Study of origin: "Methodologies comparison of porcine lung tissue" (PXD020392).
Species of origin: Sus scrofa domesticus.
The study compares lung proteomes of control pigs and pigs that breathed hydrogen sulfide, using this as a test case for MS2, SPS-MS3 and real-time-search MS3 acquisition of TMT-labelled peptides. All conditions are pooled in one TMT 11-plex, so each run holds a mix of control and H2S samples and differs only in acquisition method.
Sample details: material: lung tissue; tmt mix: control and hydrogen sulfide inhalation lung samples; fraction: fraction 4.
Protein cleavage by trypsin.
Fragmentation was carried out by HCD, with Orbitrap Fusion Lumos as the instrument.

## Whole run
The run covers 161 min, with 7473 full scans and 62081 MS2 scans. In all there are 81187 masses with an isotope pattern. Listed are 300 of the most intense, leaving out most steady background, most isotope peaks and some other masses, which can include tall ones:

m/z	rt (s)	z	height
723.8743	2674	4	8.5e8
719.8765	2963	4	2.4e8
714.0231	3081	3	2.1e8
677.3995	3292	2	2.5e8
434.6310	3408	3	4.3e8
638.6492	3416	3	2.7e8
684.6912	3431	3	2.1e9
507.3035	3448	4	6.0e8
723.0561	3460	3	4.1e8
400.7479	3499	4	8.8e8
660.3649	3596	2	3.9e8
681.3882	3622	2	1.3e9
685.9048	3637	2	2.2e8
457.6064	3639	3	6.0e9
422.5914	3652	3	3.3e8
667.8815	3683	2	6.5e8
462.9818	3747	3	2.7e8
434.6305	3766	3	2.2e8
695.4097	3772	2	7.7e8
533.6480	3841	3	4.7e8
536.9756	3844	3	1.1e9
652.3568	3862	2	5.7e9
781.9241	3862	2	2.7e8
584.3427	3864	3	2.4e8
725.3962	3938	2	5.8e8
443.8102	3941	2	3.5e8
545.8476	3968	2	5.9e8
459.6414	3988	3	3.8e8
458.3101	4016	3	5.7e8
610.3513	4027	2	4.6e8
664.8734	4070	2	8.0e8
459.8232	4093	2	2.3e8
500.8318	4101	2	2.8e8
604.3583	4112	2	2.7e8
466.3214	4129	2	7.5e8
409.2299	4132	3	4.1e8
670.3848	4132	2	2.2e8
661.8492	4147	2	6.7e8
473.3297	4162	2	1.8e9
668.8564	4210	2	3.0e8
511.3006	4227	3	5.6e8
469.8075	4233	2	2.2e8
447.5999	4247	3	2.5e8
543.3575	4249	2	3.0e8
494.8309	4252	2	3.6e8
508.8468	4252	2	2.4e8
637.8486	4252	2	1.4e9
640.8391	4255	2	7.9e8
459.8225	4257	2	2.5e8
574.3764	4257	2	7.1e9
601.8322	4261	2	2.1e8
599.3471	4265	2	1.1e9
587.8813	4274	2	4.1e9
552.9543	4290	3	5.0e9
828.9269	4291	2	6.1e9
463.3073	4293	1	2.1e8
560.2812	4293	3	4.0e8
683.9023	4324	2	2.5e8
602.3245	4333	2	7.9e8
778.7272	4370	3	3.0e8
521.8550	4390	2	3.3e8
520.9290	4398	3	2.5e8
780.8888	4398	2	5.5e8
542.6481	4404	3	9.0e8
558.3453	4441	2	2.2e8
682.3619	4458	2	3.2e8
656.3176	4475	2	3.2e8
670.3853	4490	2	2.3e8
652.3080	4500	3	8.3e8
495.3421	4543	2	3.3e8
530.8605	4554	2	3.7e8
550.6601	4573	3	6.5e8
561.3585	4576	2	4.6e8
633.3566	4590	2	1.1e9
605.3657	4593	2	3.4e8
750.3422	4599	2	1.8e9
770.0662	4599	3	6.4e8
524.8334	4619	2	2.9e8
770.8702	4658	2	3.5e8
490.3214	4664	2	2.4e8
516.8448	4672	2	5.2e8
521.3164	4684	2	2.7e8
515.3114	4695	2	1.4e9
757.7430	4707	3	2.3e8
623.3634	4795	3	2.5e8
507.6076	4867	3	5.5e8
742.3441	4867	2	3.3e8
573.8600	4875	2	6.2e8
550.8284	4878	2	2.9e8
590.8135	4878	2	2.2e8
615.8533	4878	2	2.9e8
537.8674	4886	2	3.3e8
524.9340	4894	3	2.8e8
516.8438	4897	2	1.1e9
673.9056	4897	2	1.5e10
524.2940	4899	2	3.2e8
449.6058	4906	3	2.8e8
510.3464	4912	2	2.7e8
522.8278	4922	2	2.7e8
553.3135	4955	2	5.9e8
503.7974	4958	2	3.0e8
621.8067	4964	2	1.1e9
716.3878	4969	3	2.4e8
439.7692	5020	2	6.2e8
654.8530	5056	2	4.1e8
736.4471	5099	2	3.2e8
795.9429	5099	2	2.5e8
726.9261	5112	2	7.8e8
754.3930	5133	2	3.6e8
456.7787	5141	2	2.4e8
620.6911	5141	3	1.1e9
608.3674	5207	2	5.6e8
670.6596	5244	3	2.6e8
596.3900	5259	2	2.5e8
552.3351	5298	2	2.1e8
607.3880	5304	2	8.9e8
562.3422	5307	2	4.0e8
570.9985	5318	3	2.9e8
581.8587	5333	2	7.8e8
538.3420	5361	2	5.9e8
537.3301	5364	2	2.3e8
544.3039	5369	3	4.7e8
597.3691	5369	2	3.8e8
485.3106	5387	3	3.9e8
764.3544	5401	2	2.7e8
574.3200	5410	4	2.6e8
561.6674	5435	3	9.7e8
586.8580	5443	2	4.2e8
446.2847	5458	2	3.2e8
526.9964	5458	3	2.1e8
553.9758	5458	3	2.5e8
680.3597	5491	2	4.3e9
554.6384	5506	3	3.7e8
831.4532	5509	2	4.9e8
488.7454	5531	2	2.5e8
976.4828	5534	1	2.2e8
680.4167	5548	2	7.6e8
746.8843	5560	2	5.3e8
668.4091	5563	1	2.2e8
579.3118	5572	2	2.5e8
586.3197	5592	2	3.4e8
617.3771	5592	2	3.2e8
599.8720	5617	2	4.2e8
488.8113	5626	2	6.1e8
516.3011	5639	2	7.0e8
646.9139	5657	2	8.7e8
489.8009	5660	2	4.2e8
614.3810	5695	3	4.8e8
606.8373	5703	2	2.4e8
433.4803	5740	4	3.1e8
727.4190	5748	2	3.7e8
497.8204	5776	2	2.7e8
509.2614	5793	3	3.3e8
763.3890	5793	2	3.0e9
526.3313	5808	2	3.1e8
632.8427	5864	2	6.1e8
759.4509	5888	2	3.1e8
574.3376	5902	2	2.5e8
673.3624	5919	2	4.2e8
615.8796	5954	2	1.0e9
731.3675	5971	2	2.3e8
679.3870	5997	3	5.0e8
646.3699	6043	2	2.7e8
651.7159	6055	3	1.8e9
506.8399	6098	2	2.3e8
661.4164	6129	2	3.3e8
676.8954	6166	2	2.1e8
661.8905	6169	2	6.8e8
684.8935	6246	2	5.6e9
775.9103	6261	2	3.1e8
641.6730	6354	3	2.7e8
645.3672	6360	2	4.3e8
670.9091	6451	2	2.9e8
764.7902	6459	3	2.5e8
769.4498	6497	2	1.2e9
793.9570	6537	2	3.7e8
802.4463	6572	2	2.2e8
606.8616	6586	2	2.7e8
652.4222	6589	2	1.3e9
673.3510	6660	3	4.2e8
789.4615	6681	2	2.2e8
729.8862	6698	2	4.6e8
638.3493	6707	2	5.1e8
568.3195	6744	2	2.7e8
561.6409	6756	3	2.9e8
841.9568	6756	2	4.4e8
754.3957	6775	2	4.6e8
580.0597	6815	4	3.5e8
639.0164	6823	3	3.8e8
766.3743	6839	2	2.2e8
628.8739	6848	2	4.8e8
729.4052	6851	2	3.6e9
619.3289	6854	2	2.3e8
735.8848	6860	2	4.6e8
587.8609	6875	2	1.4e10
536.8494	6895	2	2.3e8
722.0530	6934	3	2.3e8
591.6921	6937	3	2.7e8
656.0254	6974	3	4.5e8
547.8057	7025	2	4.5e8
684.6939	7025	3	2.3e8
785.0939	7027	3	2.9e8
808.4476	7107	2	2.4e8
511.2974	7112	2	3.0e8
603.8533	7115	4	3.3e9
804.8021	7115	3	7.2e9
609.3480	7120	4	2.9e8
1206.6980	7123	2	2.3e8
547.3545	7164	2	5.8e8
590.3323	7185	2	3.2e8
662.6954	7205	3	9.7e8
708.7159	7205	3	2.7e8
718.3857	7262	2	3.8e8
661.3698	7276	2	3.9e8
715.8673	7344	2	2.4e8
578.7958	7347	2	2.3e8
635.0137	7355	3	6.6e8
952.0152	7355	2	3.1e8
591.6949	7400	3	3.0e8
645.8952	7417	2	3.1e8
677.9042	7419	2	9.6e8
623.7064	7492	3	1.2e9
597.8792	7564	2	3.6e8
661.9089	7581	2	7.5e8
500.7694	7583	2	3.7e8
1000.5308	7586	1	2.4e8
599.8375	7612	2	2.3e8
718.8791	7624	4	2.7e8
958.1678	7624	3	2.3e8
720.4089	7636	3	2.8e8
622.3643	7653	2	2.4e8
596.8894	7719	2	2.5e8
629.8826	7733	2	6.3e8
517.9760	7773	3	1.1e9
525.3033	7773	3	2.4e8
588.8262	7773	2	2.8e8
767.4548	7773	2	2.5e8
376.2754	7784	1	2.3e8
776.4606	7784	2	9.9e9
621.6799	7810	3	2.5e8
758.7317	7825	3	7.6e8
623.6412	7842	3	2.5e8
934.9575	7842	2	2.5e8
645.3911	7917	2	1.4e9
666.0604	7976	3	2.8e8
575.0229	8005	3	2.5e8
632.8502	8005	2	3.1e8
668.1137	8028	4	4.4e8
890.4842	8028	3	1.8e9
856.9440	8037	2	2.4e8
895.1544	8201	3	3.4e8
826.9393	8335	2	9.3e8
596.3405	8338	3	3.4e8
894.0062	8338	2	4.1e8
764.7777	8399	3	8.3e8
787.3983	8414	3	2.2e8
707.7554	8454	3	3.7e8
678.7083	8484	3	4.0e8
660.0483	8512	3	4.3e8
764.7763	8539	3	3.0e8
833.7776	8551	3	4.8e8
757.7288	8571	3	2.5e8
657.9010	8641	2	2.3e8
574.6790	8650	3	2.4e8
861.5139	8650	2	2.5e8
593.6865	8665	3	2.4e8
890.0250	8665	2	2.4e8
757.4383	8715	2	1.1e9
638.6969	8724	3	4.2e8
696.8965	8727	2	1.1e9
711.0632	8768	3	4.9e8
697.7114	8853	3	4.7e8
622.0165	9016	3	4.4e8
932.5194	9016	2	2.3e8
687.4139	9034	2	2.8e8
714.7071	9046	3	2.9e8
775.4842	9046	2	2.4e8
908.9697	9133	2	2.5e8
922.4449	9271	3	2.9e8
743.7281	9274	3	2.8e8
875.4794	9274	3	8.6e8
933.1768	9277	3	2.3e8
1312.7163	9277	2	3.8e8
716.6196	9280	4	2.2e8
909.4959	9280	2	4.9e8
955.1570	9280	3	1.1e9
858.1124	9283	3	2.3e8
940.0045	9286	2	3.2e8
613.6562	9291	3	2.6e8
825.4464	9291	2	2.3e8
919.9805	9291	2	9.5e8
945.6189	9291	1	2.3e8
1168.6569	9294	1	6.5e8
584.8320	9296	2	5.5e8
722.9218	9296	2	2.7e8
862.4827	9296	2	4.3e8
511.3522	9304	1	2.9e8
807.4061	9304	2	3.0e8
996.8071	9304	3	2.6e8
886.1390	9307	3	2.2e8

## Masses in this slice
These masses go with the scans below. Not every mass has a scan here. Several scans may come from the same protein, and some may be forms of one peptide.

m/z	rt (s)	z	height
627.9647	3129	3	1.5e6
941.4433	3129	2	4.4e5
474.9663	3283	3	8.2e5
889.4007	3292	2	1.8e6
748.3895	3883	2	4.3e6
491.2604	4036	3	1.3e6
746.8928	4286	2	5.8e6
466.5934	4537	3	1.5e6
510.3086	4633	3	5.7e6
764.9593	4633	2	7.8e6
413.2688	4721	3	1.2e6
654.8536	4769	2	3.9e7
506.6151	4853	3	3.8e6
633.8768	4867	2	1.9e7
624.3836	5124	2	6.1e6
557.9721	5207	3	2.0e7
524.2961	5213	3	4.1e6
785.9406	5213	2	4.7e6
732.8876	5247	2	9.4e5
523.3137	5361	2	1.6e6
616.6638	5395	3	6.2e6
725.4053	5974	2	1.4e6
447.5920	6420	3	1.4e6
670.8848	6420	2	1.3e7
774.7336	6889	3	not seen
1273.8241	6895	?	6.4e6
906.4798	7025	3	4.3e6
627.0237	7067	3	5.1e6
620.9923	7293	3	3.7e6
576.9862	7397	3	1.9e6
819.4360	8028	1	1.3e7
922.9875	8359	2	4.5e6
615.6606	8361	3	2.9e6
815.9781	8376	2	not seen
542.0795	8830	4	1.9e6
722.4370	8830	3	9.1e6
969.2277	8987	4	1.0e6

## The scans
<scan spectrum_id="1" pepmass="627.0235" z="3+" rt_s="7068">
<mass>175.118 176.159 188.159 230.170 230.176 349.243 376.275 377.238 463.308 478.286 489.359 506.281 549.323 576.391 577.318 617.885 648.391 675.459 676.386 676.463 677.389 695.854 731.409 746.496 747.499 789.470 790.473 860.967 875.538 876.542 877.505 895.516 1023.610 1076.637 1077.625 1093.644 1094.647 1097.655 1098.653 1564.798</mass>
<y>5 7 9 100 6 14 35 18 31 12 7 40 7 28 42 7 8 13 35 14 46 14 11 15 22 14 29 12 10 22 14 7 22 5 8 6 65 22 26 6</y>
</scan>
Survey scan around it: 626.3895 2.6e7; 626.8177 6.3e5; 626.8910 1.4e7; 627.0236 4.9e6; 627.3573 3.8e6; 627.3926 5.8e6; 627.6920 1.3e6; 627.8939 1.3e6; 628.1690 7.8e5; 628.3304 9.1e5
Annotated peaks: tag ion at 230.170, y1 at 376.275, y2 at 489.359, y11++ at 731.409
First choice: (tmt)-STPAITLENPDIK(tmt) + a sodium ion in place of a proton (+21.982 Da) (site open)
Confidence: toss-up
Runners-up: (tmt)-FNIRGTTIGDRIMR (long shot)
Different peptides fit this precursor.
From: NADH-cytochrome b5 reductase 3 (CYB5R3, P83686), if the peptide is right

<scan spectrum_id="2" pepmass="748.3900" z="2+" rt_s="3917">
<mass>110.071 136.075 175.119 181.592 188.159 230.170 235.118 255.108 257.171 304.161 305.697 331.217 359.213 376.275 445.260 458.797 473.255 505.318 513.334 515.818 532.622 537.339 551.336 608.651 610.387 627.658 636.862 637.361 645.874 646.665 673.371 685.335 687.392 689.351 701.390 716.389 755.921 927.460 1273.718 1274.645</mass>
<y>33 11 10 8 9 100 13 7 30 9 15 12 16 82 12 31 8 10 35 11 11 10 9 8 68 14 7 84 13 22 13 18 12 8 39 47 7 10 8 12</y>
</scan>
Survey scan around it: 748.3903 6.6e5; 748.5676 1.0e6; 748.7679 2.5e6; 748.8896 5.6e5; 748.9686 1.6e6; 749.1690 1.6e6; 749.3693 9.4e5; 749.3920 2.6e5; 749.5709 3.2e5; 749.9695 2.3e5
Annotated peaks: tag ion at 230.170, a1 at 331.217, b1 at 359.213, y1 at 376.275, a2 at 445.260, b2 at 473.255, y2 at 505.318, b4-CH4SO at 685.335, precursor-CH4SO++ at 716.389, b6-CH4SO at 927.460
First choice: (tmt)-ENM(ox)ELEEK(tmt)
Confidence: very likely
From: a variant or close relative of SWI/SNF-related matrix-associated actin-dependent regulator of chromatin subfamily A member 5 (A0A480T921)

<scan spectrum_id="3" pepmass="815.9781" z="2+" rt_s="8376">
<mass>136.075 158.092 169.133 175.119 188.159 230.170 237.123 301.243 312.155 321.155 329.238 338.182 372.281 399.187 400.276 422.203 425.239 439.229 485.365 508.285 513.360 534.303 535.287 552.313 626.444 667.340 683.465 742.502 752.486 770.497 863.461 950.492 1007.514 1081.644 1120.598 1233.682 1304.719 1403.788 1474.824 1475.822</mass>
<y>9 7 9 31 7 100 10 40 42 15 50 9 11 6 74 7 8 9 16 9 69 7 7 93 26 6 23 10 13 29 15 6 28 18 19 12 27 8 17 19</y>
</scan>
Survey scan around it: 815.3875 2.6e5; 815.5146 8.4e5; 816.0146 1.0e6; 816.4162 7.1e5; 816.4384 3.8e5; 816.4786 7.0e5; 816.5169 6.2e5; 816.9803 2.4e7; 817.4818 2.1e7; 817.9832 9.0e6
Annotated peaks: none
First choice: none found

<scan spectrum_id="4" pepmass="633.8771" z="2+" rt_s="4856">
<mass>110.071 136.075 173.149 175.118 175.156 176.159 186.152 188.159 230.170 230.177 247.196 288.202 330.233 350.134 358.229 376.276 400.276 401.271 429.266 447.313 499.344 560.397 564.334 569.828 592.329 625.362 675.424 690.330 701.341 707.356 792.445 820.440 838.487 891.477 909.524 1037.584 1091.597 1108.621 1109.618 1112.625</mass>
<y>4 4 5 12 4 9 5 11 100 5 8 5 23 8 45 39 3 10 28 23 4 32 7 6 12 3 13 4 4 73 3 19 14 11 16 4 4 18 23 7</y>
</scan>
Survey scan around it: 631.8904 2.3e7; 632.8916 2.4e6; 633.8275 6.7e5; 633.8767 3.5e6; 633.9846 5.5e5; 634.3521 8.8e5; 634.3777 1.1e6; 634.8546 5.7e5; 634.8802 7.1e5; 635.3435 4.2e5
Annotated peaks: immonium Y at 136.075, tag ion at 230.170, a1 at 330.233, AYD internal at 350.134, b1 at 358.229, y1 at 376.276, a2 at 401.271, b2 at 429.266, y2 at 447.313, y3 at 560.397, a3 at 564.334, b3 at 592.329, precursor-NH3++ at 625.362, y4 at 675.424, b4-NH3 at 690.330, b4 at 707.356, a5 at 792.445, b5 at 820.440, y5 at 838.487, b6 at 891.477, y6 at 909.524
First choice: (tmt)-QAYDLAK(tmt)
Confidence: near certain
From: Sister chromatid cohesion protein PDS5 homolog B isoform X3 (A0A480V0N4)

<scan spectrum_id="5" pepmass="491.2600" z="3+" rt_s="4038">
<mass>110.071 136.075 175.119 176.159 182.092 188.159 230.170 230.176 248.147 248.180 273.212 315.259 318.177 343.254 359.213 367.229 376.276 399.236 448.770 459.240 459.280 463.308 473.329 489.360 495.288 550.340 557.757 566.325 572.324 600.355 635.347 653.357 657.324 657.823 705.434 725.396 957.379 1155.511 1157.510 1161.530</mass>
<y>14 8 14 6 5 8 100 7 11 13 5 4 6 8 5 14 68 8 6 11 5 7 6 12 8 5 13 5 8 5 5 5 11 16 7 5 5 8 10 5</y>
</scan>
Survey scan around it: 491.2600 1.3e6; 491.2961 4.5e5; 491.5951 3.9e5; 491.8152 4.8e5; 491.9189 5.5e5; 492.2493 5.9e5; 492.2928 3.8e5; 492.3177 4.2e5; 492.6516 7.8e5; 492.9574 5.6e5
Annotated peaks: tag ion at 230.170, a1 at 315.259, b1 at 343.254, y1 at 376.276, y2 at 463.308, b3 at 600.355
First choice: (tmt)-LQEEEESK(tmt) with a sodium ion in place of a proton (+21.982 Da) (unlocalised)
Confidence: very likely
From: Choline/ethanolamine transporter FLVCR2 (A0A8D1UK82)

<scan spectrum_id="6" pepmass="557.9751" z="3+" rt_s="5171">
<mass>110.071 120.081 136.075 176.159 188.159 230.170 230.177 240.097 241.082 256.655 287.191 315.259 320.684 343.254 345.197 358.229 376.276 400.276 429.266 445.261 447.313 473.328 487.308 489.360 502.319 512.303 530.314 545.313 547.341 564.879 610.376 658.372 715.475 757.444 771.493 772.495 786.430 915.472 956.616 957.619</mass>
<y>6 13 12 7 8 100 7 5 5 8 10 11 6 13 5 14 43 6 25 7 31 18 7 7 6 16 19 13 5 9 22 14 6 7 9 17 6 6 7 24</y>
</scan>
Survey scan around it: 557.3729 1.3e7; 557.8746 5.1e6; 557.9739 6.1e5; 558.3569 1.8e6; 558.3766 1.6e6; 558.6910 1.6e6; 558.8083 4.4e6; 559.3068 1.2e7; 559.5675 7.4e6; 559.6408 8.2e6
Annotated peaks: immonium F at 120.081, immonium Y at 136.075, tag ion at 230.170, b1 at 287.191, b2 at 358.229, y1 at 376.276, b3 at 429.266, y2 at 447.313, a4 at 502.319, b4-H2O at 512.303, b4 at 530.314, y3 at 610.376, b5 at 658.372, y4 at 757.444, b6 at 786.430, b7 at 915.472
First choice: (tmt)-GAATQQEFYAK(tmt)
Confidence: near certain
From: Huntingtin-interacting protein 1-related protein (A0A8D1BWK4)

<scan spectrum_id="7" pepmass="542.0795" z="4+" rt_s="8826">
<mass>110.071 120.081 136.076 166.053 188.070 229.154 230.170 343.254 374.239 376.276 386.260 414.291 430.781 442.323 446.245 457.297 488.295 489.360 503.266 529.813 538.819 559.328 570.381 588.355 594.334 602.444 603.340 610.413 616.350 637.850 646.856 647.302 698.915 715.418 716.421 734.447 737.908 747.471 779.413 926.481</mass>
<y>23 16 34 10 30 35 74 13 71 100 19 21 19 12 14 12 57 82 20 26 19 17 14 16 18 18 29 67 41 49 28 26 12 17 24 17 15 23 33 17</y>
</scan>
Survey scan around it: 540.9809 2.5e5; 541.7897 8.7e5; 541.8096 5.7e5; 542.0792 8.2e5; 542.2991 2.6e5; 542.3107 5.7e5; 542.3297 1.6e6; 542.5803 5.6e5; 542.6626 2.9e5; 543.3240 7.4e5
Annotated peaks: immonium H at 110.071, tag ion at 230.170, b1 at 343.254, b5++ at 374.239, y1 at 376.276, b2 at 414.291, b6++ at 430.781, b7++ at 488.295, y2 at 489.360, b8-H2O++ at 529.813, b8++ at 538.819, b9-H2O++ at 594.334, y3 at 602.444, b9++ at 603.340, b4 at 610.413, b10-H2O++ at 637.850, b10++ at 646.856, b12-H2O++ at 737.908, b5 at 747.471
First choice: (tmt)-IAPVHIDTESISALIK(tmt)
Confidence: near certain
From: Sister chromatid cohesion protein PDS5 homolog B isoform X3 (A0A480V0N4)

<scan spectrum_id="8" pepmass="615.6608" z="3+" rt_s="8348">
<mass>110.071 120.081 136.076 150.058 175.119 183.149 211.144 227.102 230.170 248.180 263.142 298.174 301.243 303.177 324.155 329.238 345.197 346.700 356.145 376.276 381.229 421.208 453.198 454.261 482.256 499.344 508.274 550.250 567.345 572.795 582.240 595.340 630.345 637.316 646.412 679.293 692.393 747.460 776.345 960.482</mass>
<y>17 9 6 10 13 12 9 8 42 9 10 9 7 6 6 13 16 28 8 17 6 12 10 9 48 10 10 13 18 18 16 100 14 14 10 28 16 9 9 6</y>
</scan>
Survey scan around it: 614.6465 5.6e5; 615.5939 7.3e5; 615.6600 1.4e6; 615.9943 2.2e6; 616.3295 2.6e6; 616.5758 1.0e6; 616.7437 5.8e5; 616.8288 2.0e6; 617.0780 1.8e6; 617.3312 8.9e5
Annotated peaks: immonium H at 110.071, y1 at 150.058, LP-CO internal at 183.149, LP internal at 211.144, PE internal at 227.102, tag ion at 230.170, y2 at 263.142, b3++ at 298.174, PPE internal at 324.155, b1 at 345.197, b4++ at 346.700, PEE internal at 356.145, PPPE internal at 421.208, PPEE internal at 453.198, a2 at 454.261, b2 at 482.256, b7++ at 508.274, PPPEE internal at 550.250, a3 at 567.345, b8++ at 572.795, PPEEE internal at 582.240, b3 at 595.340, b9++ at 637.316, PPPEEE internal at 679.293, b4 at 692.393
First choice: (tmt)-DHLPPPEEEPLVLM
Confidence: near certain
From: NADH-cytochrome b5 reductase 3 (CYB5R3, P83686)

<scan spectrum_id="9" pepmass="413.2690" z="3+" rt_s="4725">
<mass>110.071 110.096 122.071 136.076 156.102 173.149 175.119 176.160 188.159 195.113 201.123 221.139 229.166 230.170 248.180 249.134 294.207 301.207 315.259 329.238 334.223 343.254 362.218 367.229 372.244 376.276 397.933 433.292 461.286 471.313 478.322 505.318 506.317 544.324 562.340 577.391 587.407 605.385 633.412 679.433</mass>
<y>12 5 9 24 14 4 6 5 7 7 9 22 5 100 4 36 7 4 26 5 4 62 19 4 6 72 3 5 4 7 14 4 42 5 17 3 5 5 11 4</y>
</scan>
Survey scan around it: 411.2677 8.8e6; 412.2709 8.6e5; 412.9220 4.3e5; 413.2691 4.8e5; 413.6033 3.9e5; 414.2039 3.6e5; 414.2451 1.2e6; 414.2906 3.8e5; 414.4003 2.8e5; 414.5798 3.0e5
Annotated peaks: immonium Y at 136.076, LS internal at 201.123, tag ion at 230.170, a1 at 315.259, b1 at 343.254, y1 at 376.276, a2 at 478.322, b2 at 506.317, a3 at 577.391, b3 at 605.385, y4 at 633.412
First choice: (tmt)-IYVGLSK(tmt)
Confidence: very likely
From: SWI/SNF-related matrix-associated actin-dependent regulator of chromatin subfamily A member 5 (A0A480T921)

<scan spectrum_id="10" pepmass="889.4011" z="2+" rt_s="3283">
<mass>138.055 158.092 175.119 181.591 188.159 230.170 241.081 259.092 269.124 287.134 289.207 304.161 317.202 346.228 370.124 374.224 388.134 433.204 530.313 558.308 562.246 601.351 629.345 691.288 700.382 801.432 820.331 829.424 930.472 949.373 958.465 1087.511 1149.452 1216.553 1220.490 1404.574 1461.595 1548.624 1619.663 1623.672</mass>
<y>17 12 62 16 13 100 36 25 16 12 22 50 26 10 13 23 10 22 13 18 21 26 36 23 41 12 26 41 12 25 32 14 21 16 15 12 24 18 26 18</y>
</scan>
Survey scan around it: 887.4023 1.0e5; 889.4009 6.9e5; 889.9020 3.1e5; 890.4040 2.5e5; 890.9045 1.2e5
Annotated peaks: y1-NH3 at 158.092, y1 at 175.119, tag ion at 230.170, EE-H2O internal at 241.081, EE internal at 259.092, y2-NH3 at 287.134, a1 at 289.207, y2 at 304.161, b1 at 317.202, a2 at 346.228, EEE-H2O internal at 370.124, b2 at 374.224, EEE internal at 388.134, y3 at 433.204, a4 at 530.313, b4 at 558.308, y4 at 562.246, a5 at 601.351, b5 at 629.345, y5 at 691.288, b6 at 700.382, a7 at 801.432, y6 at 820.331, b7 at 829.424, a8 at 930.472, y7 at 949.373, b8 at 958.465, b9 at 1087.511, y9 at 1149.452, b10 at 1216.553, y10 at 1220.490, y12 at 1404.574, y13 at 1461.595
First choice: (tmt)-SGPSAAEEEEEEER
Confidence: near certain
From: Sister chromatid cohesion protein PDS5 homolog B isoform X3 (A0A480V0N4)

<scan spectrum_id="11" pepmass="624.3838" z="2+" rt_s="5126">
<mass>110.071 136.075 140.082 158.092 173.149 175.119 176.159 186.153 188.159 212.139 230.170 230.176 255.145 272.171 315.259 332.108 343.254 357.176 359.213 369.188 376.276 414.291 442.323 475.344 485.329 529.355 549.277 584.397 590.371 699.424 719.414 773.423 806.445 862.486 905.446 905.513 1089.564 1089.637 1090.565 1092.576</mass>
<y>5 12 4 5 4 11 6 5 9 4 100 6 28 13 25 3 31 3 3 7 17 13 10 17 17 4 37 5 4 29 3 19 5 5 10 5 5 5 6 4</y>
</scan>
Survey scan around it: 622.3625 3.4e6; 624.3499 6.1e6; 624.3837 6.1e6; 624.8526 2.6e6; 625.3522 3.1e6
Annotated peaks: tag ion at 230.170, a1 at 315.259, SED internal at 332.108, b1 at 343.254, y1 at 376.276, b2 at 442.323, y2 at 475.344, b3 at 529.355, y3 at 590.371, y4 at 719.414, b5 at 773.423, y5 at 806.445, y6 at 905.513
First choice: (tmt)-LVSEDVK(tmt)
Confidence: near certain
From: Sortilin-related receptor (SORL1, A0A0B8RVH1)

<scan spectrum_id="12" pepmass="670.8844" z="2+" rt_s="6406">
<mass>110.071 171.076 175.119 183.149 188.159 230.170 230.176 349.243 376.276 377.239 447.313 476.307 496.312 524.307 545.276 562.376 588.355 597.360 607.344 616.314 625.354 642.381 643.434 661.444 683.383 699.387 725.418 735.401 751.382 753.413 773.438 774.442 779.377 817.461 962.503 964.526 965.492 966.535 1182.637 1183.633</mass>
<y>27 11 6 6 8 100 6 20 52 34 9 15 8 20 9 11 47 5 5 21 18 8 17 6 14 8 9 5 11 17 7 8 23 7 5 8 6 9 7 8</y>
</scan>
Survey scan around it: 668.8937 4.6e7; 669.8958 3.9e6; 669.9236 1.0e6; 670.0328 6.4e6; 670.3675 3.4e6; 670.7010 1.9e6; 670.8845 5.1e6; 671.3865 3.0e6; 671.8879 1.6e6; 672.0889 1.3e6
Annotated peaks: tag ion at 230.170, a1 at 349.243, y1 at 376.276, b1 at 377.239, a2 at 496.312, b2 at 524.307, y3 at 588.355, a3 at 597.360, b3-H2O at 607.344, b3 at 625.354, y4-NH3 at 699.387, a4 at 725.418, b4-H2O at 735.401, b4 at 753.413, y5 at 817.461, y6 at 964.526, b6 at 965.492
First choice: (tmt)-FFTQPDK(tmt)
Confidence: near certain
From: Sister chromatid cohesion protein PDS5 homolog B isoform X3 (A0A480V0N4)

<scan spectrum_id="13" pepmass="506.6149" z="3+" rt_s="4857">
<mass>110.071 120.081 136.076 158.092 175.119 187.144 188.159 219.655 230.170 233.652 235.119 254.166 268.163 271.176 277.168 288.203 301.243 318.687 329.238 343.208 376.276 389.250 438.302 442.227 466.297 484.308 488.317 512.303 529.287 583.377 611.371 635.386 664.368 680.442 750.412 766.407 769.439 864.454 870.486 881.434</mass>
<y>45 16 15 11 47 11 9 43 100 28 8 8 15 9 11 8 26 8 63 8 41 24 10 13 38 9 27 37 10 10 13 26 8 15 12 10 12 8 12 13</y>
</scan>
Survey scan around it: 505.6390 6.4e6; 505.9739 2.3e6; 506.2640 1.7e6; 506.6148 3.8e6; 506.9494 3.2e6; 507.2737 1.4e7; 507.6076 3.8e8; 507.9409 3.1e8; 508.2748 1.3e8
Annotated peaks: immonium H at 110.071, immonium F at 120.081, y1-NH3 at 158.092, y1 at 175.119, tag ion at 230.170, b2++ at 233.652, b3-H2O++ at 268.163, y2-NH3 at 271.176, b3++ at 277.168, y2 at 288.203, a1 at 301.243, b4-H2O++ at 318.687, b1 at 329.238, y3 at 389.250, a2 at 438.302, b6++ at 442.227, b2 at 466.297, y4 at 488.317, y5 at 635.386, y6 at 750.412, y7 at 864.454
First choice: (tmt)-VHSTNDFVTLR
Confidence: near certain
From: Sortilin-related receptor (SORL1, A0A0B8RVH1)

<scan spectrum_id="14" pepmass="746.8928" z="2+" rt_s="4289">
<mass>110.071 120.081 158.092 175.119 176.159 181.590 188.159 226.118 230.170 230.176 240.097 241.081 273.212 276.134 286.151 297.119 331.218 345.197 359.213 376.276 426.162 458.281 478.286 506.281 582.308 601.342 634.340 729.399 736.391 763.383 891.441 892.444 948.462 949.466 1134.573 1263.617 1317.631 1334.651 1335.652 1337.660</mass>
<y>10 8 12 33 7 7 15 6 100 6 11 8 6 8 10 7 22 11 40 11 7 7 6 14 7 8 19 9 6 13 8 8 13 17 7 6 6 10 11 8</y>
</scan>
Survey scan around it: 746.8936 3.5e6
Annotated peaks: immonium F at 120.081, y1-NH3 at 158.092, y1 at 175.119, tag ion at 230.170, FQ internal at 276.134, y2-NH3 at 286.151, a1 at 331.218, b1 at 359.213, a2 at 478.286, b2 at 506.281, y5 at 601.342, b3 at 634.340, y6 at 729.399, b4 at 763.383, b5 at 891.441, b5 isotope at 892.444, b6 at 948.462, b6 isotope at 949.466
First choice: (tmt)-EFQEQGLQQR isolated at M+1
Confidence: near certain
From: Huntingtin-interacting protein 1-related protein (A0A8D1BWK4)

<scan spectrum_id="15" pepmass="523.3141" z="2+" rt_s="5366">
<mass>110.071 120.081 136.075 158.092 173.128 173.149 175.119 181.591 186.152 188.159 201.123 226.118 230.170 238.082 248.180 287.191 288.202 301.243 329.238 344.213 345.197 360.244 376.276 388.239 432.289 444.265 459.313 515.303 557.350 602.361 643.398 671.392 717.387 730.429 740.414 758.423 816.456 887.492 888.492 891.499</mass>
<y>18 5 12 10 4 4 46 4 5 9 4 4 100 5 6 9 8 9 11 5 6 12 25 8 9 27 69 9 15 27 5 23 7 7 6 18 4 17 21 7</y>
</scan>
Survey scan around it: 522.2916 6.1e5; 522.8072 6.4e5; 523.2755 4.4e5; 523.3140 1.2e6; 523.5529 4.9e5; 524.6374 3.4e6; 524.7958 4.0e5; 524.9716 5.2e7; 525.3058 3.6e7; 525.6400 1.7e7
Annotated peaks: y1-NH3 at 158.092, y1 at 175.119, tag ion at 230.170, y2 at 288.202, a1 at 301.243, b1 at 329.238, b2 at 444.265, b3 at 557.350, y5 at 602.361, a4 at 643.398, b4 at 671.392, y6 at 717.387, a5 at 730.429, b5-H2O at 740.414, b5 at 758.423
First choice: (tmt)-VDLNSIR
Confidence: near certain
From: Ring finger and SPRY domain containing 1 (RSPRY1, A0A8D1DDM3)

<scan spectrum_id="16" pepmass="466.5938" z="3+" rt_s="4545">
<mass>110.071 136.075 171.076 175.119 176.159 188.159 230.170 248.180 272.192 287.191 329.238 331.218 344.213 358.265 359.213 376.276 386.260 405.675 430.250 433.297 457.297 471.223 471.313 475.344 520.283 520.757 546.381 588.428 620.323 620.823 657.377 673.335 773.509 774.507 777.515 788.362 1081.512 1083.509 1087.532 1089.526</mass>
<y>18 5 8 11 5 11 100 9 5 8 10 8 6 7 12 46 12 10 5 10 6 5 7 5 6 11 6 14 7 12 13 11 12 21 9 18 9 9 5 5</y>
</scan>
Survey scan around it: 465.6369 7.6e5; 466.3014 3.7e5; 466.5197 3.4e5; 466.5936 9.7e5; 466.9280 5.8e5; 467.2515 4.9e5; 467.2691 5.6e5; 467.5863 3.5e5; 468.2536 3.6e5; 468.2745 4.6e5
Annotated peaks: tag ion at 230.170, a1 at 331.218, y1-H2O at 358.265, b1 at 359.213, y1 at 376.276, b2 at 430.250, y2 at 475.344, y7++ at 520.283, y3 at 588.428, b4 at 673.335
First choice: (tmt)-EAQDDLVK(tmt) plus a sodium ion in place of a proton (+21.982 Da), site not determined
Confidence: very likely
From: Ezrin (A0A480UUL9)

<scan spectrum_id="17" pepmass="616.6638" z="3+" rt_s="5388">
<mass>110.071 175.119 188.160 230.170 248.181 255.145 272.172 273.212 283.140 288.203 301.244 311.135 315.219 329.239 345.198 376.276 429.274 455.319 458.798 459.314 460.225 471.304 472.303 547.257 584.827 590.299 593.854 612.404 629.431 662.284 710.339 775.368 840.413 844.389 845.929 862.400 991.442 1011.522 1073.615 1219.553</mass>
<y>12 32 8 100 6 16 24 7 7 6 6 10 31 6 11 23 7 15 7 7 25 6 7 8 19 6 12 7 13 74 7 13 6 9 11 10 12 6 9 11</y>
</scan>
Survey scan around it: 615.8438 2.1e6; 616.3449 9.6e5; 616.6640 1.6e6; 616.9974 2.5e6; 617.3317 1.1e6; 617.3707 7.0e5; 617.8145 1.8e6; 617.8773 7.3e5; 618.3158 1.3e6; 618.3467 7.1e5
Annotated peaks: y1 at 175.119, tag ion at 230.170, y2-NH3 at 255.145, y2 at 272.172, y3++ at 315.219, b1 at 345.198, y5++ at 429.274, K(tmt)P internal at 455.319, b2 at 460.225, b3 at 547.257, y8++ at 593.854, y3-NH3 at 612.404, y3 at 629.431, b4 at 662.284, b5 at 775.368, b6-H2O at 844.389, b6 at 862.400, b7 at 991.442, y7 at 1073.615, b9 at 1219.553
First choice: (tmt)-DDSDLSELDK(tmt)PR
Confidence: near certain
From: Sister chromatid cohesion protein PDS5 homolog B isoform X3 (A0A480V0N4)

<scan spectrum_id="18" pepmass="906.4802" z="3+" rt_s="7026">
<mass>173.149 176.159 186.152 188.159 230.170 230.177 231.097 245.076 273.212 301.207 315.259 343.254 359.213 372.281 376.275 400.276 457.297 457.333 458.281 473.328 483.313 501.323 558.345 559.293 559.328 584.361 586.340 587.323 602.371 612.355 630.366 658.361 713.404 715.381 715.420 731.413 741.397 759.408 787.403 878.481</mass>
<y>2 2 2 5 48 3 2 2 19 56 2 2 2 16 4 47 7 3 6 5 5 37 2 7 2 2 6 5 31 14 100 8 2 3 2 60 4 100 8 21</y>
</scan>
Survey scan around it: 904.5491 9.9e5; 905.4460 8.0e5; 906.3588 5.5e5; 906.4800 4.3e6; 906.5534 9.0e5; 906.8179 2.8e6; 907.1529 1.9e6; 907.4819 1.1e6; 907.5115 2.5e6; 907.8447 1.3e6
Annotated peaks: tag ion at 230.170, a1 at 315.259, b1 at 343.254, y1 at 376.275, b2 at 458.281, a3 at 559.328, b3 at 587.323, a4 at 630.366, b4 at 658.361, a5 at 759.408, b5 at 787.403
First choice: (tmt)-IDEAEPLNDEELEEK(tmt)EK(tmt)
Confidence: likely
From: SWI/SNF-related matrix-associated actin-dependent regulator of chromatin subfamily A member 5 (A0A480T921), if the peptide is right

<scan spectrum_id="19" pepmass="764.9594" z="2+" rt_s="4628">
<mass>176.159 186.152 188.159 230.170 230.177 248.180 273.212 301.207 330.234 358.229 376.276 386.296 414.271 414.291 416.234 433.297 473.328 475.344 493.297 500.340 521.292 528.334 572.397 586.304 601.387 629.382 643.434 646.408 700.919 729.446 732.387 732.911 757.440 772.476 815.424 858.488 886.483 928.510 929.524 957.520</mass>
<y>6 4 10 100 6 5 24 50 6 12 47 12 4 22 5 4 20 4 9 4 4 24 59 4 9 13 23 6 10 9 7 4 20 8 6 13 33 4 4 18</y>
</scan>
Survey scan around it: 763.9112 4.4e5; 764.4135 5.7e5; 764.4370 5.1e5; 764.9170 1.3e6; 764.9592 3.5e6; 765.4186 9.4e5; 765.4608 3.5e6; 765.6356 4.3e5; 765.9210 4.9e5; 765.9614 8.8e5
Annotated peaks: tag ion at 230.170, a1 at 273.212, b1 at 301.207, y1 at 376.276, a2 at 386.296, b2 at 414.291, y2 at 475.344, a3 at 500.340, b3 at 528.334, y3 at 572.397, a4 at 601.387, b4 at 629.382, y4 at 643.434, a5 at 729.446, b5 at 757.440, y5 at 772.476, a6 at 858.488, b6 at 886.483, a7 at 929.524, b7 at 957.520
First choice: (tmt)-AINTQEAPVK(tmt)
Confidence: near certain
From: Huntingtin-interacting protein 1-related protein (A0A8D1BWK4)

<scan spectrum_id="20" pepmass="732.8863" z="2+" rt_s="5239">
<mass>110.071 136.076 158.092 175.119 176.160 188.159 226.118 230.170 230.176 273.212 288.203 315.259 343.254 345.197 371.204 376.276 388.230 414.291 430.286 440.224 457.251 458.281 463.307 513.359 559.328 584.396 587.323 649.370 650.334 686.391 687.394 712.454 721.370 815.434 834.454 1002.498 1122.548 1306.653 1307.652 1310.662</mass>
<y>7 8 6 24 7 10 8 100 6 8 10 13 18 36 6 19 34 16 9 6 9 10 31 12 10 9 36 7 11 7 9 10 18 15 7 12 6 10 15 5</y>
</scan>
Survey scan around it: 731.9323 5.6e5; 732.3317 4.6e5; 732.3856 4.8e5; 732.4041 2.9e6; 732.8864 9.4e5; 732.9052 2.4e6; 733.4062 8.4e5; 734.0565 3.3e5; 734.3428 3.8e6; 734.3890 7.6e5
Annotated peaks: y1-NH3 at 158.092, y1 at 175.119, tag ion at 230.170, y4-NH3 at 440.224, y4 at 457.251, b4 at 650.334, b5 at 721.370, y8 at 815.434, b6 at 834.454
First choice: (tmt)-GSFEALSSPQGR
Confidence: very likely
From: Tetratricopeptide repeat and ankyrin repeat containing 1 (TRANK1, A0A8D0WJP8)

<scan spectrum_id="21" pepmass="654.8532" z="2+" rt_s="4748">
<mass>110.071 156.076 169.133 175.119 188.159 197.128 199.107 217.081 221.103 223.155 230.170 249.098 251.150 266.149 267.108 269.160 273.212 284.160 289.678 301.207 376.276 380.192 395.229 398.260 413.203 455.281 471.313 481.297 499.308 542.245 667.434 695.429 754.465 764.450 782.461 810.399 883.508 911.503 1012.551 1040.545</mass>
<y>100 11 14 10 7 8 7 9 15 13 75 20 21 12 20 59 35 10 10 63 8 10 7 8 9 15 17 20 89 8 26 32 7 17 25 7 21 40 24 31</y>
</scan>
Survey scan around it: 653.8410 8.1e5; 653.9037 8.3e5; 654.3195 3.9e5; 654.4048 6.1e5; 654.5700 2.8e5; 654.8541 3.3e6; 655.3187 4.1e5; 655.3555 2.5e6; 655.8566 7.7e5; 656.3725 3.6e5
Annotated peaks: immonium H at 110.071, PV-CO internal at 169.133, PV internal at 197.128, PT internal at 199.107, SE internal at 217.081, tag ion at 230.170, EH-H2O internal at 249.098, y2-H2O at 251.150, PVS-H2O internal at 266.149, EH internal at 267.108, y2 at 269.160, a1 at 273.212, PVS internal at 284.160, b1 at 301.207, y3-H2O at 380.192, PTPV internal at 395.229, b2 at 398.260, PVSE internal at 413.203, a3 at 471.313, b3-H2O at 481.297, b3 at 499.308, PVSEE internal at 542.245, a5 at 667.434, b5 at 695.429, a6 at 754.465, b6-H2O at 764.450, b6 at 782.461, y7 at 810.399, a7 at 883.508, b7 at 911.503, a8 at 1012.551, b8 at 1040.545
First choice: (tmt)-APTPVSEEHL
Confidence: near certain
From: Choline/ethanolamine transporter FLVCR2 (A0A8D1UK82)

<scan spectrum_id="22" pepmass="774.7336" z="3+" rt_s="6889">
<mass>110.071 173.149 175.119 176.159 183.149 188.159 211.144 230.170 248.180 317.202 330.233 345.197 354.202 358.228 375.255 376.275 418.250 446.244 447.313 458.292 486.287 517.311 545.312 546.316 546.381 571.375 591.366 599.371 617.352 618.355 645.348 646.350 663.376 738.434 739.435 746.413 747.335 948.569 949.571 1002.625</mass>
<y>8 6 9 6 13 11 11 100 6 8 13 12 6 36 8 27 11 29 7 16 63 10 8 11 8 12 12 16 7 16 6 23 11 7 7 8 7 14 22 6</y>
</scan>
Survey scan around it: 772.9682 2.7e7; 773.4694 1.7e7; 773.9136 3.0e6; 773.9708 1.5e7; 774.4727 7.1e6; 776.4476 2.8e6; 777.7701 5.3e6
Annotated peaks: none
First choice: not identified

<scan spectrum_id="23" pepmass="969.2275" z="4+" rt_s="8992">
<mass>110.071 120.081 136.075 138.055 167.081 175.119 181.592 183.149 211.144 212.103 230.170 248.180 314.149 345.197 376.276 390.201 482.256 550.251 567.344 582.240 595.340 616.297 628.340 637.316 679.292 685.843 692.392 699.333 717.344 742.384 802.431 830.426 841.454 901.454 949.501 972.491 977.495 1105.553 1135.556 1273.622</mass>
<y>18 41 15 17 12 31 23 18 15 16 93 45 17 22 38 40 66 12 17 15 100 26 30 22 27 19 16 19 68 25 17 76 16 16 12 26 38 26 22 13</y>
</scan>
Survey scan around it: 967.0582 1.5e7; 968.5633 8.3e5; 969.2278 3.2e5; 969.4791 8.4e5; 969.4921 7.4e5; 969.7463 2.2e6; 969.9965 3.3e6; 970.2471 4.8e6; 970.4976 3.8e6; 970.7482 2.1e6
Relative to scan 8, the neutral mass is about 2028.92 Da heavier. Shared peaks include that scan's b1, b2, b3, b4 and b9++.
Annotated peaks: immonium H at 110.071, immonium Y at 136.075, y1 at 175.119, tag ion at 230.170, b1 at 345.197, b2 at 482.256, PPPEE internal at 550.251, a3 at 567.344, PPEEE internal at 582.240, b3 at 595.340, y5 at 628.340, b9++ at 637.316, PPPEEE internal at 679.292, b10++ at 685.843, b4 at 692.392, b11++ at 742.384, y7 at 901.454, y8 at 972.491, y9 at 1135.556, b9 at 1273.622
First choice: (tmt)-DHLPPPEEEPLVLM(ox)C(cam)GPPPM(ox)IQYAC(cam)LPNLER
Confidence: very likely
From: NADH-cytochrome b5 reductase 3 (CYB5R3, P83686)

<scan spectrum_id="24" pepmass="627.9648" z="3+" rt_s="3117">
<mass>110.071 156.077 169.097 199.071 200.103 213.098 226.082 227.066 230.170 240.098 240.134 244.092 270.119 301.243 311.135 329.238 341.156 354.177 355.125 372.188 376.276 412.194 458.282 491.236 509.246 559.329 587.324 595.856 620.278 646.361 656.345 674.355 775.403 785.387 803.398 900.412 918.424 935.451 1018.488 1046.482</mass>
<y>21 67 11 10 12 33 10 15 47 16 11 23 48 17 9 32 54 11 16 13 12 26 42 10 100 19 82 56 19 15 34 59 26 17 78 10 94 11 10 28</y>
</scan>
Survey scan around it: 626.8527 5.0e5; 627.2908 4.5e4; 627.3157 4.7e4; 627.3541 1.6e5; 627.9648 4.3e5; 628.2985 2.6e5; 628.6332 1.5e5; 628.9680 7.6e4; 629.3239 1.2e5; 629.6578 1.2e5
Annotated peaks: immonium H at 110.071, y1 at 156.077, PA internal at 169.097, QA internal at 200.103, y2 at 213.098, tag ion at 230.170, PAA internal at 240.134, DQ internal at 244.092, y3 at 270.119, a1 at 301.243, b1 at 329.238, y4 at 341.156, PAAGG internal at 354.177, y5 at 412.194, b2 at 458.282, y6 at 509.246, a3 at 559.329, b3 at 587.324, y7-NH3 at 620.278, a4 at 646.361, b4-H2O at 656.345, b4 at 674.355, a5 at 775.403, b5-H2O at 785.387, b5 at 803.398, b6-H2O at 900.412, b6 at 918.424, a7 at 1018.488, b7 at 1046.482
First choice: (tmt)-VEESEDQQAQPAAGGH
Confidence: near certain
From: Major facilitator superfamily domain-containing protein 6 (MFSD6, A1DWM3)

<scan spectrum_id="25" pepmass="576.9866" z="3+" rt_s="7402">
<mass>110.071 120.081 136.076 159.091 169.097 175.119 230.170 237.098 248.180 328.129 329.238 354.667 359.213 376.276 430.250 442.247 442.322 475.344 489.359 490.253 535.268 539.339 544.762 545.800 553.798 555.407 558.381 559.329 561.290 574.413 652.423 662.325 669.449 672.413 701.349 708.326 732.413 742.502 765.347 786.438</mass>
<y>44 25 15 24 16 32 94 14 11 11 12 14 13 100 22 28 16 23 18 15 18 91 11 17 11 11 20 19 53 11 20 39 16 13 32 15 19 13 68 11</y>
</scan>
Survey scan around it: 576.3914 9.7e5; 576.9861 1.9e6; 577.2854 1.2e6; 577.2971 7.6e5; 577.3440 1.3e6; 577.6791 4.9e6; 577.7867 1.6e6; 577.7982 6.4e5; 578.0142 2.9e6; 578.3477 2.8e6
Annotated peaks: immonium Y at 136.076, tag ion at 230.170, b1 at 359.213, y1 at 376.276, b2 at 430.250, y2 at 539.339, b3 at 561.290, y3 at 652.423, b5-CH4SO at 701.349, b4 at 708.326, b5 at 765.347
First choice: (tmt)-EAMM(ox)GLAQIYK(tmt)
Confidence: toss-up
Runners-up: (tmt)-EAMM(ox)GLAQLYK(tmt) (toss-up)
These differ only by I and L, which have the same mass.
From: Sister chromatid cohesion protein PDS5 homolog B isoform X3 (A0A480V0N4)

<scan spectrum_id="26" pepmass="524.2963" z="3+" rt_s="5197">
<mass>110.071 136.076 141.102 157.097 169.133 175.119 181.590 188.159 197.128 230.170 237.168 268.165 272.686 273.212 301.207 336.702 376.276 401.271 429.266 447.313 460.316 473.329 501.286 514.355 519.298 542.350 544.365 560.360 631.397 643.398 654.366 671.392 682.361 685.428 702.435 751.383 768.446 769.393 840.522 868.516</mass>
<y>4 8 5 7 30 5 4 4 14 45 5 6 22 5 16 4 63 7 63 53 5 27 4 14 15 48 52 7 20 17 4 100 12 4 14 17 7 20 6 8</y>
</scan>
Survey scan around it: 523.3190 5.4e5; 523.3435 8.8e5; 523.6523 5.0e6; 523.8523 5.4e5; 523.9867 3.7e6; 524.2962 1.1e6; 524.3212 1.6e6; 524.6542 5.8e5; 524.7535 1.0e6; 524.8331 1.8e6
Annotated peaks: immonium Y at 136.076, tag ion at 230.170, y2++ at 237.168, y1 at 376.276, y2 at 473.329, b3-H2O at 501.286, b3 at 519.298, y3-H2O at 542.350, y3 at 560.360, a4 at 654.366, y4-H2O at 671.392, b4 at 682.361, b5-H2O at 751.383, b5 at 769.393
First choice: (tmt)-STTYSLESPK(tmt)
Confidence: near certain
From: Sister chromatid cohesion protein PDS5 homolog B isoform X3 (A0A480V0N4)
Probable second peptide in the scan: (tmt)-AQLEPVASPAK(tmt)/3 at m/z 523.65, with b2 at 429.266, y2 at 447.313, y3 at 544.365, y4 at 631.397, y5 at 702.435, b5 at 768.446

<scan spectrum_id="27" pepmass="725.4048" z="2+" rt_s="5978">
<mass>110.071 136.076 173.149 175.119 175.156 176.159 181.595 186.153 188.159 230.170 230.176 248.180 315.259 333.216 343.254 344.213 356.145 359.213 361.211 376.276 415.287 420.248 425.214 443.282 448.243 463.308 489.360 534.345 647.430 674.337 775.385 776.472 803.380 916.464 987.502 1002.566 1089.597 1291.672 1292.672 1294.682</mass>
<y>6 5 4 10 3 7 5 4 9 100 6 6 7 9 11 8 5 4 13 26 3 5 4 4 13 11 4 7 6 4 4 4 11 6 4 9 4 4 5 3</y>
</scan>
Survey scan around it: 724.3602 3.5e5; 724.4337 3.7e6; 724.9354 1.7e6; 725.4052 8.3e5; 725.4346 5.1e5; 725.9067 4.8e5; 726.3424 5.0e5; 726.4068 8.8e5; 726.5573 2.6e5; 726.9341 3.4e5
Annotated peaks: tag ion at 230.170, a1 at 333.216, PEE internal at 356.145, b1 at 361.211, y1 at 376.276, a2 at 420.248, b2 at 448.243, y2 at 463.308, y3 at 534.345, y4 at 647.430, b4 at 674.337, a5 at 775.385, y5 at 776.472, b5 at 803.380, b6 at 916.464, b7 at 987.502, y7 at 1002.566, y8 at 1089.597
First choice: (tmt)-MSPEELASK(tmt)
Confidence: near certain
From: PHD finger protein 3 (PHF3, A0A8D1FYK6)

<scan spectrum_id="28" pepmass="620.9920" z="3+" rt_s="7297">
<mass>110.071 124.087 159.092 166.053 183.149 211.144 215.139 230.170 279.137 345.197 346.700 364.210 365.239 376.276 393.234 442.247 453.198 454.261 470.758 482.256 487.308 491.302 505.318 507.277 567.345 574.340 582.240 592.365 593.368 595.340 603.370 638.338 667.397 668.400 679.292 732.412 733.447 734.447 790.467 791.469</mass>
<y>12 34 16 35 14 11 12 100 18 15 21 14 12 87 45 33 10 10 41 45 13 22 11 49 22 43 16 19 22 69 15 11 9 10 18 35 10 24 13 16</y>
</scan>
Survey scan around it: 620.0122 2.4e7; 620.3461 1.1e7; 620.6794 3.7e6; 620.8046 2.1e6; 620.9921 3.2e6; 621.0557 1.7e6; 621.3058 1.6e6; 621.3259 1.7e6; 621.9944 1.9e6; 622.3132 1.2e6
Compared with scan 8, the neutral mass is about 15.99 Da heavier. The peaks in common include that scan's b1, b2, b3 and b4++. Shifted by that mass: scan 8's y1 to 166.053, y2 to 279.137.
Annotated peaks: immonium H at 110.071, y1 at 166.053, y2-CH4SO at 215.139, tag ion at 230.170, y2 at 279.137, b1 at 345.197, b4++ at 346.700, PPEE internal at 453.198, a2 at 454.261, b2 at 482.256, a3 at 567.345, PPEEE internal at 582.240, b3 at 595.340, PPPEEE internal at 679.292
First choice: (tmt)-DHLPPPEEEPLVLM(ox)
Confidence: likely
From: NADH-cytochrome b5 reductase 3 (CYB5R3, P83686), if the peptide is right

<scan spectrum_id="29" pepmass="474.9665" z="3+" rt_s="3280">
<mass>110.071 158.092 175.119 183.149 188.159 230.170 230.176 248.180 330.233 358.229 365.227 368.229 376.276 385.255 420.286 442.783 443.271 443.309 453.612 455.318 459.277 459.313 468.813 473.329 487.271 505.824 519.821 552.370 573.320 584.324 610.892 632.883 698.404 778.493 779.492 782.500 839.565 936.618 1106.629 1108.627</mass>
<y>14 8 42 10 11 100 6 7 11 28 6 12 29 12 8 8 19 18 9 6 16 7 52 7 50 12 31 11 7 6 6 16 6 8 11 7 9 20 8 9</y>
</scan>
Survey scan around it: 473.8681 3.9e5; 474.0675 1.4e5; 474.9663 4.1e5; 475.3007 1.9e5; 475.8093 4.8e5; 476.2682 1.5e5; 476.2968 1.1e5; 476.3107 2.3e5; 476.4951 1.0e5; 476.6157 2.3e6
Annotated peaks: y1-NH3 at 158.092, y1 at 175.119, tag ion at 230.170, a1 at 330.233, b1 at 358.229, y3-NH3 at 368.229, y3 at 385.255, y5++ at 420.286, PK(tmt) internal at 455.318, a2 at 459.277, y6++ at 468.813, b2 at 487.271, b5++ at 519.821, PPK(tmt) internal at 552.370, b3 at 584.324, y5 at 839.565, y6 at 936.618
First choice: (tmt)-QEPPK(tmt)PLR
Confidence: near certain
From: PHD finger protein 3 (PHF3, A0A8D1FYK6)

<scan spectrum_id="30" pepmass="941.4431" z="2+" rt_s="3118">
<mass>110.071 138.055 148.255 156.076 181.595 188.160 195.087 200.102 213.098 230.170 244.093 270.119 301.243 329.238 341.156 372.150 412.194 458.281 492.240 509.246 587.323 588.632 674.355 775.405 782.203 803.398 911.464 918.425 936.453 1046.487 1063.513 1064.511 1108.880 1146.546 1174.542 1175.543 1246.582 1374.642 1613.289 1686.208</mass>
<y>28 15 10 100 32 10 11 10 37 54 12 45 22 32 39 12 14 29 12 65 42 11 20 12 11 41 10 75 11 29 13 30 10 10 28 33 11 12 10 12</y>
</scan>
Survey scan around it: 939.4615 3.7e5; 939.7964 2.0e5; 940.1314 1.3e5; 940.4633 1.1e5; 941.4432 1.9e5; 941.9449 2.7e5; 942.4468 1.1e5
The same neutral mass as scan 24, at another charge and at about the same time. The peaks in common include scan 24's b6, b7, y1, y2, y3, y4, y5 and y6.
Annotated peaks: immonium H at 110.071, y1 at 156.076, y2-H2O at 195.087, QA internal at 200.102, y2 at 213.098, tag ion at 230.170, DQ internal at 244.093, y3 at 270.119, a1 at 301.243, b1 at 329.238, y4 at 341.156, DQQ internal at 372.150, y5 at 412.194, b2 at 458.281, y6 at 509.246, b3 at 587.323, b4 at 674.355, a5 at 775.405, b5 at 803.398, b6 at 918.425, b7 at 1046.487, a8 at 1146.546, b8 at 1174.542, b8 isotope at 1175.543
First choice: (tmt)-VEESEDQQAQPAAGGH
Confidence: near certain
From: Major facilitator superfamily domain-containing protein 6 (MFSD6, A1DWM3)

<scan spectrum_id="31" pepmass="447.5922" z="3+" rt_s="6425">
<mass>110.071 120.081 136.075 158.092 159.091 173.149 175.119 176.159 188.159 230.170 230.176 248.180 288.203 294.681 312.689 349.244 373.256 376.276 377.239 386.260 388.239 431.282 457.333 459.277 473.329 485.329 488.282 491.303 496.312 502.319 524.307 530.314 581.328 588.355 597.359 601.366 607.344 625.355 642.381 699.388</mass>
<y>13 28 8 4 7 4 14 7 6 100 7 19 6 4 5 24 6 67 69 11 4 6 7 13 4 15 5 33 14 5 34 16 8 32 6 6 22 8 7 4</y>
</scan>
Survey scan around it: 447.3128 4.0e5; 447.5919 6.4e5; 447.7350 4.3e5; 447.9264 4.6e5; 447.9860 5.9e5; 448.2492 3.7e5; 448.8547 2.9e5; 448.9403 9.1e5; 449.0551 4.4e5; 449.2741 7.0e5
The same neutral mass as scan 12, at another charge and at about the same time. The peaks in common include scan 12's b1, b2, b3, y1 and y3.
Annotated peaks: immonium F at 120.081, tag ion at 230.170, y3++ at 294.681, a1 at 349.244, y1 at 376.276, b1 at 377.239, y2 at 491.303, a2 at 496.312, b2 at 524.307, y3 at 588.355, a3 at 597.359, b3-H2O at 607.344, b3 at 625.355, y4-NH3 at 699.388
First choice: (tmt)-FFTQPDK(tmt)
Confidence: very likely
From: Sister chromatid cohesion protein PDS5 homolog B isoform X3 (A0A480V0N4)
Probable second peptide in the scan: (tmt)-TGAAPIIDVVR/3 at m/z 447.61, with y1 at 175.119, y3 at 373.256, b2 at 388.239, b3 at 459.277, y4 at 488.282, b4 at 530.314, y5 at 601.366

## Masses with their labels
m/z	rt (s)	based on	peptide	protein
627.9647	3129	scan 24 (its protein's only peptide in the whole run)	(tmt)-VEESEDQQAQPAAGGH	MFSD6 (rests on one peptide)
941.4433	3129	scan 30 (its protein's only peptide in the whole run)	(tmt)-VEESEDQQAQPAAGGH	MFSD6 (rests on one peptide)
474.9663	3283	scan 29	(tmt)-QEPPK(tmt)PLR	PHF3
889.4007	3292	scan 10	(tmt)-SGPSAAEEEEEEER	Sister chromatid cohesion protein PDS5 homolog B isoform X3 (A0A480V0N4)
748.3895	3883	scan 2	(tmt)-ENM(ox)ELEEK(tmt)	a variant or close relative of SWI/SNF-related matrix-associated actin-dependent regulator of chromatin subfamily A member 5 (A0A480T921)
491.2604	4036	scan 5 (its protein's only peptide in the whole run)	(tmt)-LQEEEESK(tmt), carrying a sodium ion in place of a proton (+21.982 Da) at an undetermined site	Choline/ethanolamine transporter FLVCR2 (A0A8D1UK82) (rests on one peptide)
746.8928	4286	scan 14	(tmt)-EFQEQGLQQR isolated at M+1	Huntingtin-interacting protein 1-related protein (A0A8D1BWK4)
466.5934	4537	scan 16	(tmt)-EAQDDLVK(tmt) with a sodium ion in place of a proton (+21.982 Da); the site is not settled	Ezrin (A0A480UUL9)
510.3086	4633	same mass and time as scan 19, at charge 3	(tmt)-AINTQEAPVK(tmt)	Huntingtin-interacting protein 1-related protein (A0A8D1BWK4)
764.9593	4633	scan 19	(tmt)-AINTQEAPVK(tmt)	Huntingtin-interacting protein 1-related protein (A0A8D1BWK4)
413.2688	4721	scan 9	(tmt)-IYVGLSK(tmt)	SWI/SNF-related matrix-associated actin-dependent regulator of chromatin subfamily A member 5 (A0A480T921)
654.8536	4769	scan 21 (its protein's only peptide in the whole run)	(tmt)-APTPVSEEHL	Choline/ethanolamine transporter FLVCR2 (A0A8D1UK82) (rests on one peptide)
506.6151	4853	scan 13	(tmt)-VHSTNDFVTLR	SORL1
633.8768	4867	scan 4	(tmt)-QAYDLAK(tmt)	Sister chromatid cohesion protein PDS5 homolog B isoform X3 (A0A480V0N4)
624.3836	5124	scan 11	(tmt)-LVSEDVK(tmt)	SORL1
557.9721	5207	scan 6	(tmt)-GAATQQEFYAK(tmt)	Huntingtin-interacting protein 1-related protein (A0A8D1BWK4)
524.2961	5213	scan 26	(tmt)-STTYSLESPK(tmt)	Sister chromatid cohesion protein PDS5 homolog B isoform X3 (A0A480V0N4)
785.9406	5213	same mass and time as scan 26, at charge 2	(tmt)-STTYSLESPK(tmt)	Sister chromatid cohesion protein PDS5 homolog B isoform X3 (A0A480V0N4)
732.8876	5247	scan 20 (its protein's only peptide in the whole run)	(tmt)-GSFEALSSPQGR	TRANK1 (rests on one peptide)
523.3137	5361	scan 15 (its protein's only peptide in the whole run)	(tmt)-VDLNSIR	RSPRY1 (rests on one peptide)
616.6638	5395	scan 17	(tmt)-DDSDLSELDK(tmt)PR	Sister chromatid cohesion protein PDS5 homolog B isoform X3 (A0A480V0N4)
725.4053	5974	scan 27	(tmt)-MSPEELASK(tmt)	PHF3
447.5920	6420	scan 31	(tmt)-FFTQPDK(tmt)	Sister chromatid cohesion protein PDS5 homolog B isoform X3 (A0A480V0N4)
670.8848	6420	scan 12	(tmt)-FFTQPDK(tmt)	Sister chromatid cohesion protein PDS5 homolog B isoform X3 (A0A480V0N4)
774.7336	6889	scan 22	unknown	-
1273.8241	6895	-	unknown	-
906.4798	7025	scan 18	(tmt)-IDEAEPLNDEELEEK(tmt)EK(tmt) (uncertain)	SWI/SNF-related matrix-associated actin-dependent regulator of chromatin subfamily A member 5 (A0A480T921), if the peptide is right
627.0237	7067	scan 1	(tmt)-STPAITLENPDIK(tmt) + a sodium ion in place of a proton (+21.982 Da) (site open) (only a guess)	CYB5R3, if the peptide is right
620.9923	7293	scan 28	(tmt)-DHLPPPEEEPLVLM(ox) (uncertain)	CYB5R3, if the peptide is right
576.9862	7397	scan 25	(tmt)-EAMM(ox)GLAQIYK(tmt) (I or L uncertain)	Sister chromatid cohesion protein PDS5 homolog B isoform X3 (A0A480V0N4)
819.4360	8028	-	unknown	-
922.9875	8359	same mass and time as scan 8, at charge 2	(tmt)-DHLPPPEEEPLVLM	CYB5R3
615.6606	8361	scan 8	(tmt)-DHLPPPEEEPLVLM	CYB5R3
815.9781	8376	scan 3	unknown	-
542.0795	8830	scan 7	(tmt)-IAPVHIDTESISALIK(tmt)	Sister chromatid cohesion protein PDS5 homolog B isoform X3 (A0A480V0N4)
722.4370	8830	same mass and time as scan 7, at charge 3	(tmt)-IAPVHIDTESISALIK(tmt)	Sister chromatid cohesion protein PDS5 homolog B isoform X3 (A0A480V0N4)
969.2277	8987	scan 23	(tmt)-DHLPPPEEEPLVLM(ox)C(cam)GPPPM(ox)IQYAC(cam)LPNLER	CYB5R3

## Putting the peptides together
- Scans 2 and 9: 2 peptides of SWI/SNF-related matrix-associated actin-dependent regulator of chromatin subfamily A member 5 (A0A480T921) or of its close relatives. Scan 18 may belong here too.
- Scans 4, 7, 10, 12, 17, 25, 26 and 31: 7 peptides of Sister chromatid cohesion protein PDS5 homolog B isoform X3 (A0A480V0N4). These scans cover residues 213-219, 407-417, 608-623, 1080-1089, 1097-1103, 1202-1213 and 1317-1330 of its 1446 residues.
- Scans 5 and 21: 2 peptides of Choline/ethanolamine transporter FLVCR2 (A0A8D1UK82). These scans cover residues 530-537 and 541-550 of its 550 residues.
- Scans 6, 14 and 19: 3 peptides of Huntingtin-interacting protein 1-related protein (A0A8D1BWK4). These scans cover residues 38-47, 606-615 and 854-864 of its 1068 residues.
- Scans 8 and 23: 2 peptides of NADH-cytochrome b5 reductase 3 (CYB5R3, P83686). These scans cover residues 231-261 of its 272 residues. Scans 1 and 28 may belong here too.
- Scans 11 and 13: 2 peptides of Sortilin-related receptor (SORL1, A0A0B8RVH1). These scans cover residues 811-817 and 1531-1541 of its 2111 residues.
- Scans 27 and 29: 2 peptides of PHD finger protein 3 (PHF3, A0A8D1FYK6). These scans cover residues 1023-1031 and 1443-1450 of its 2049 residues.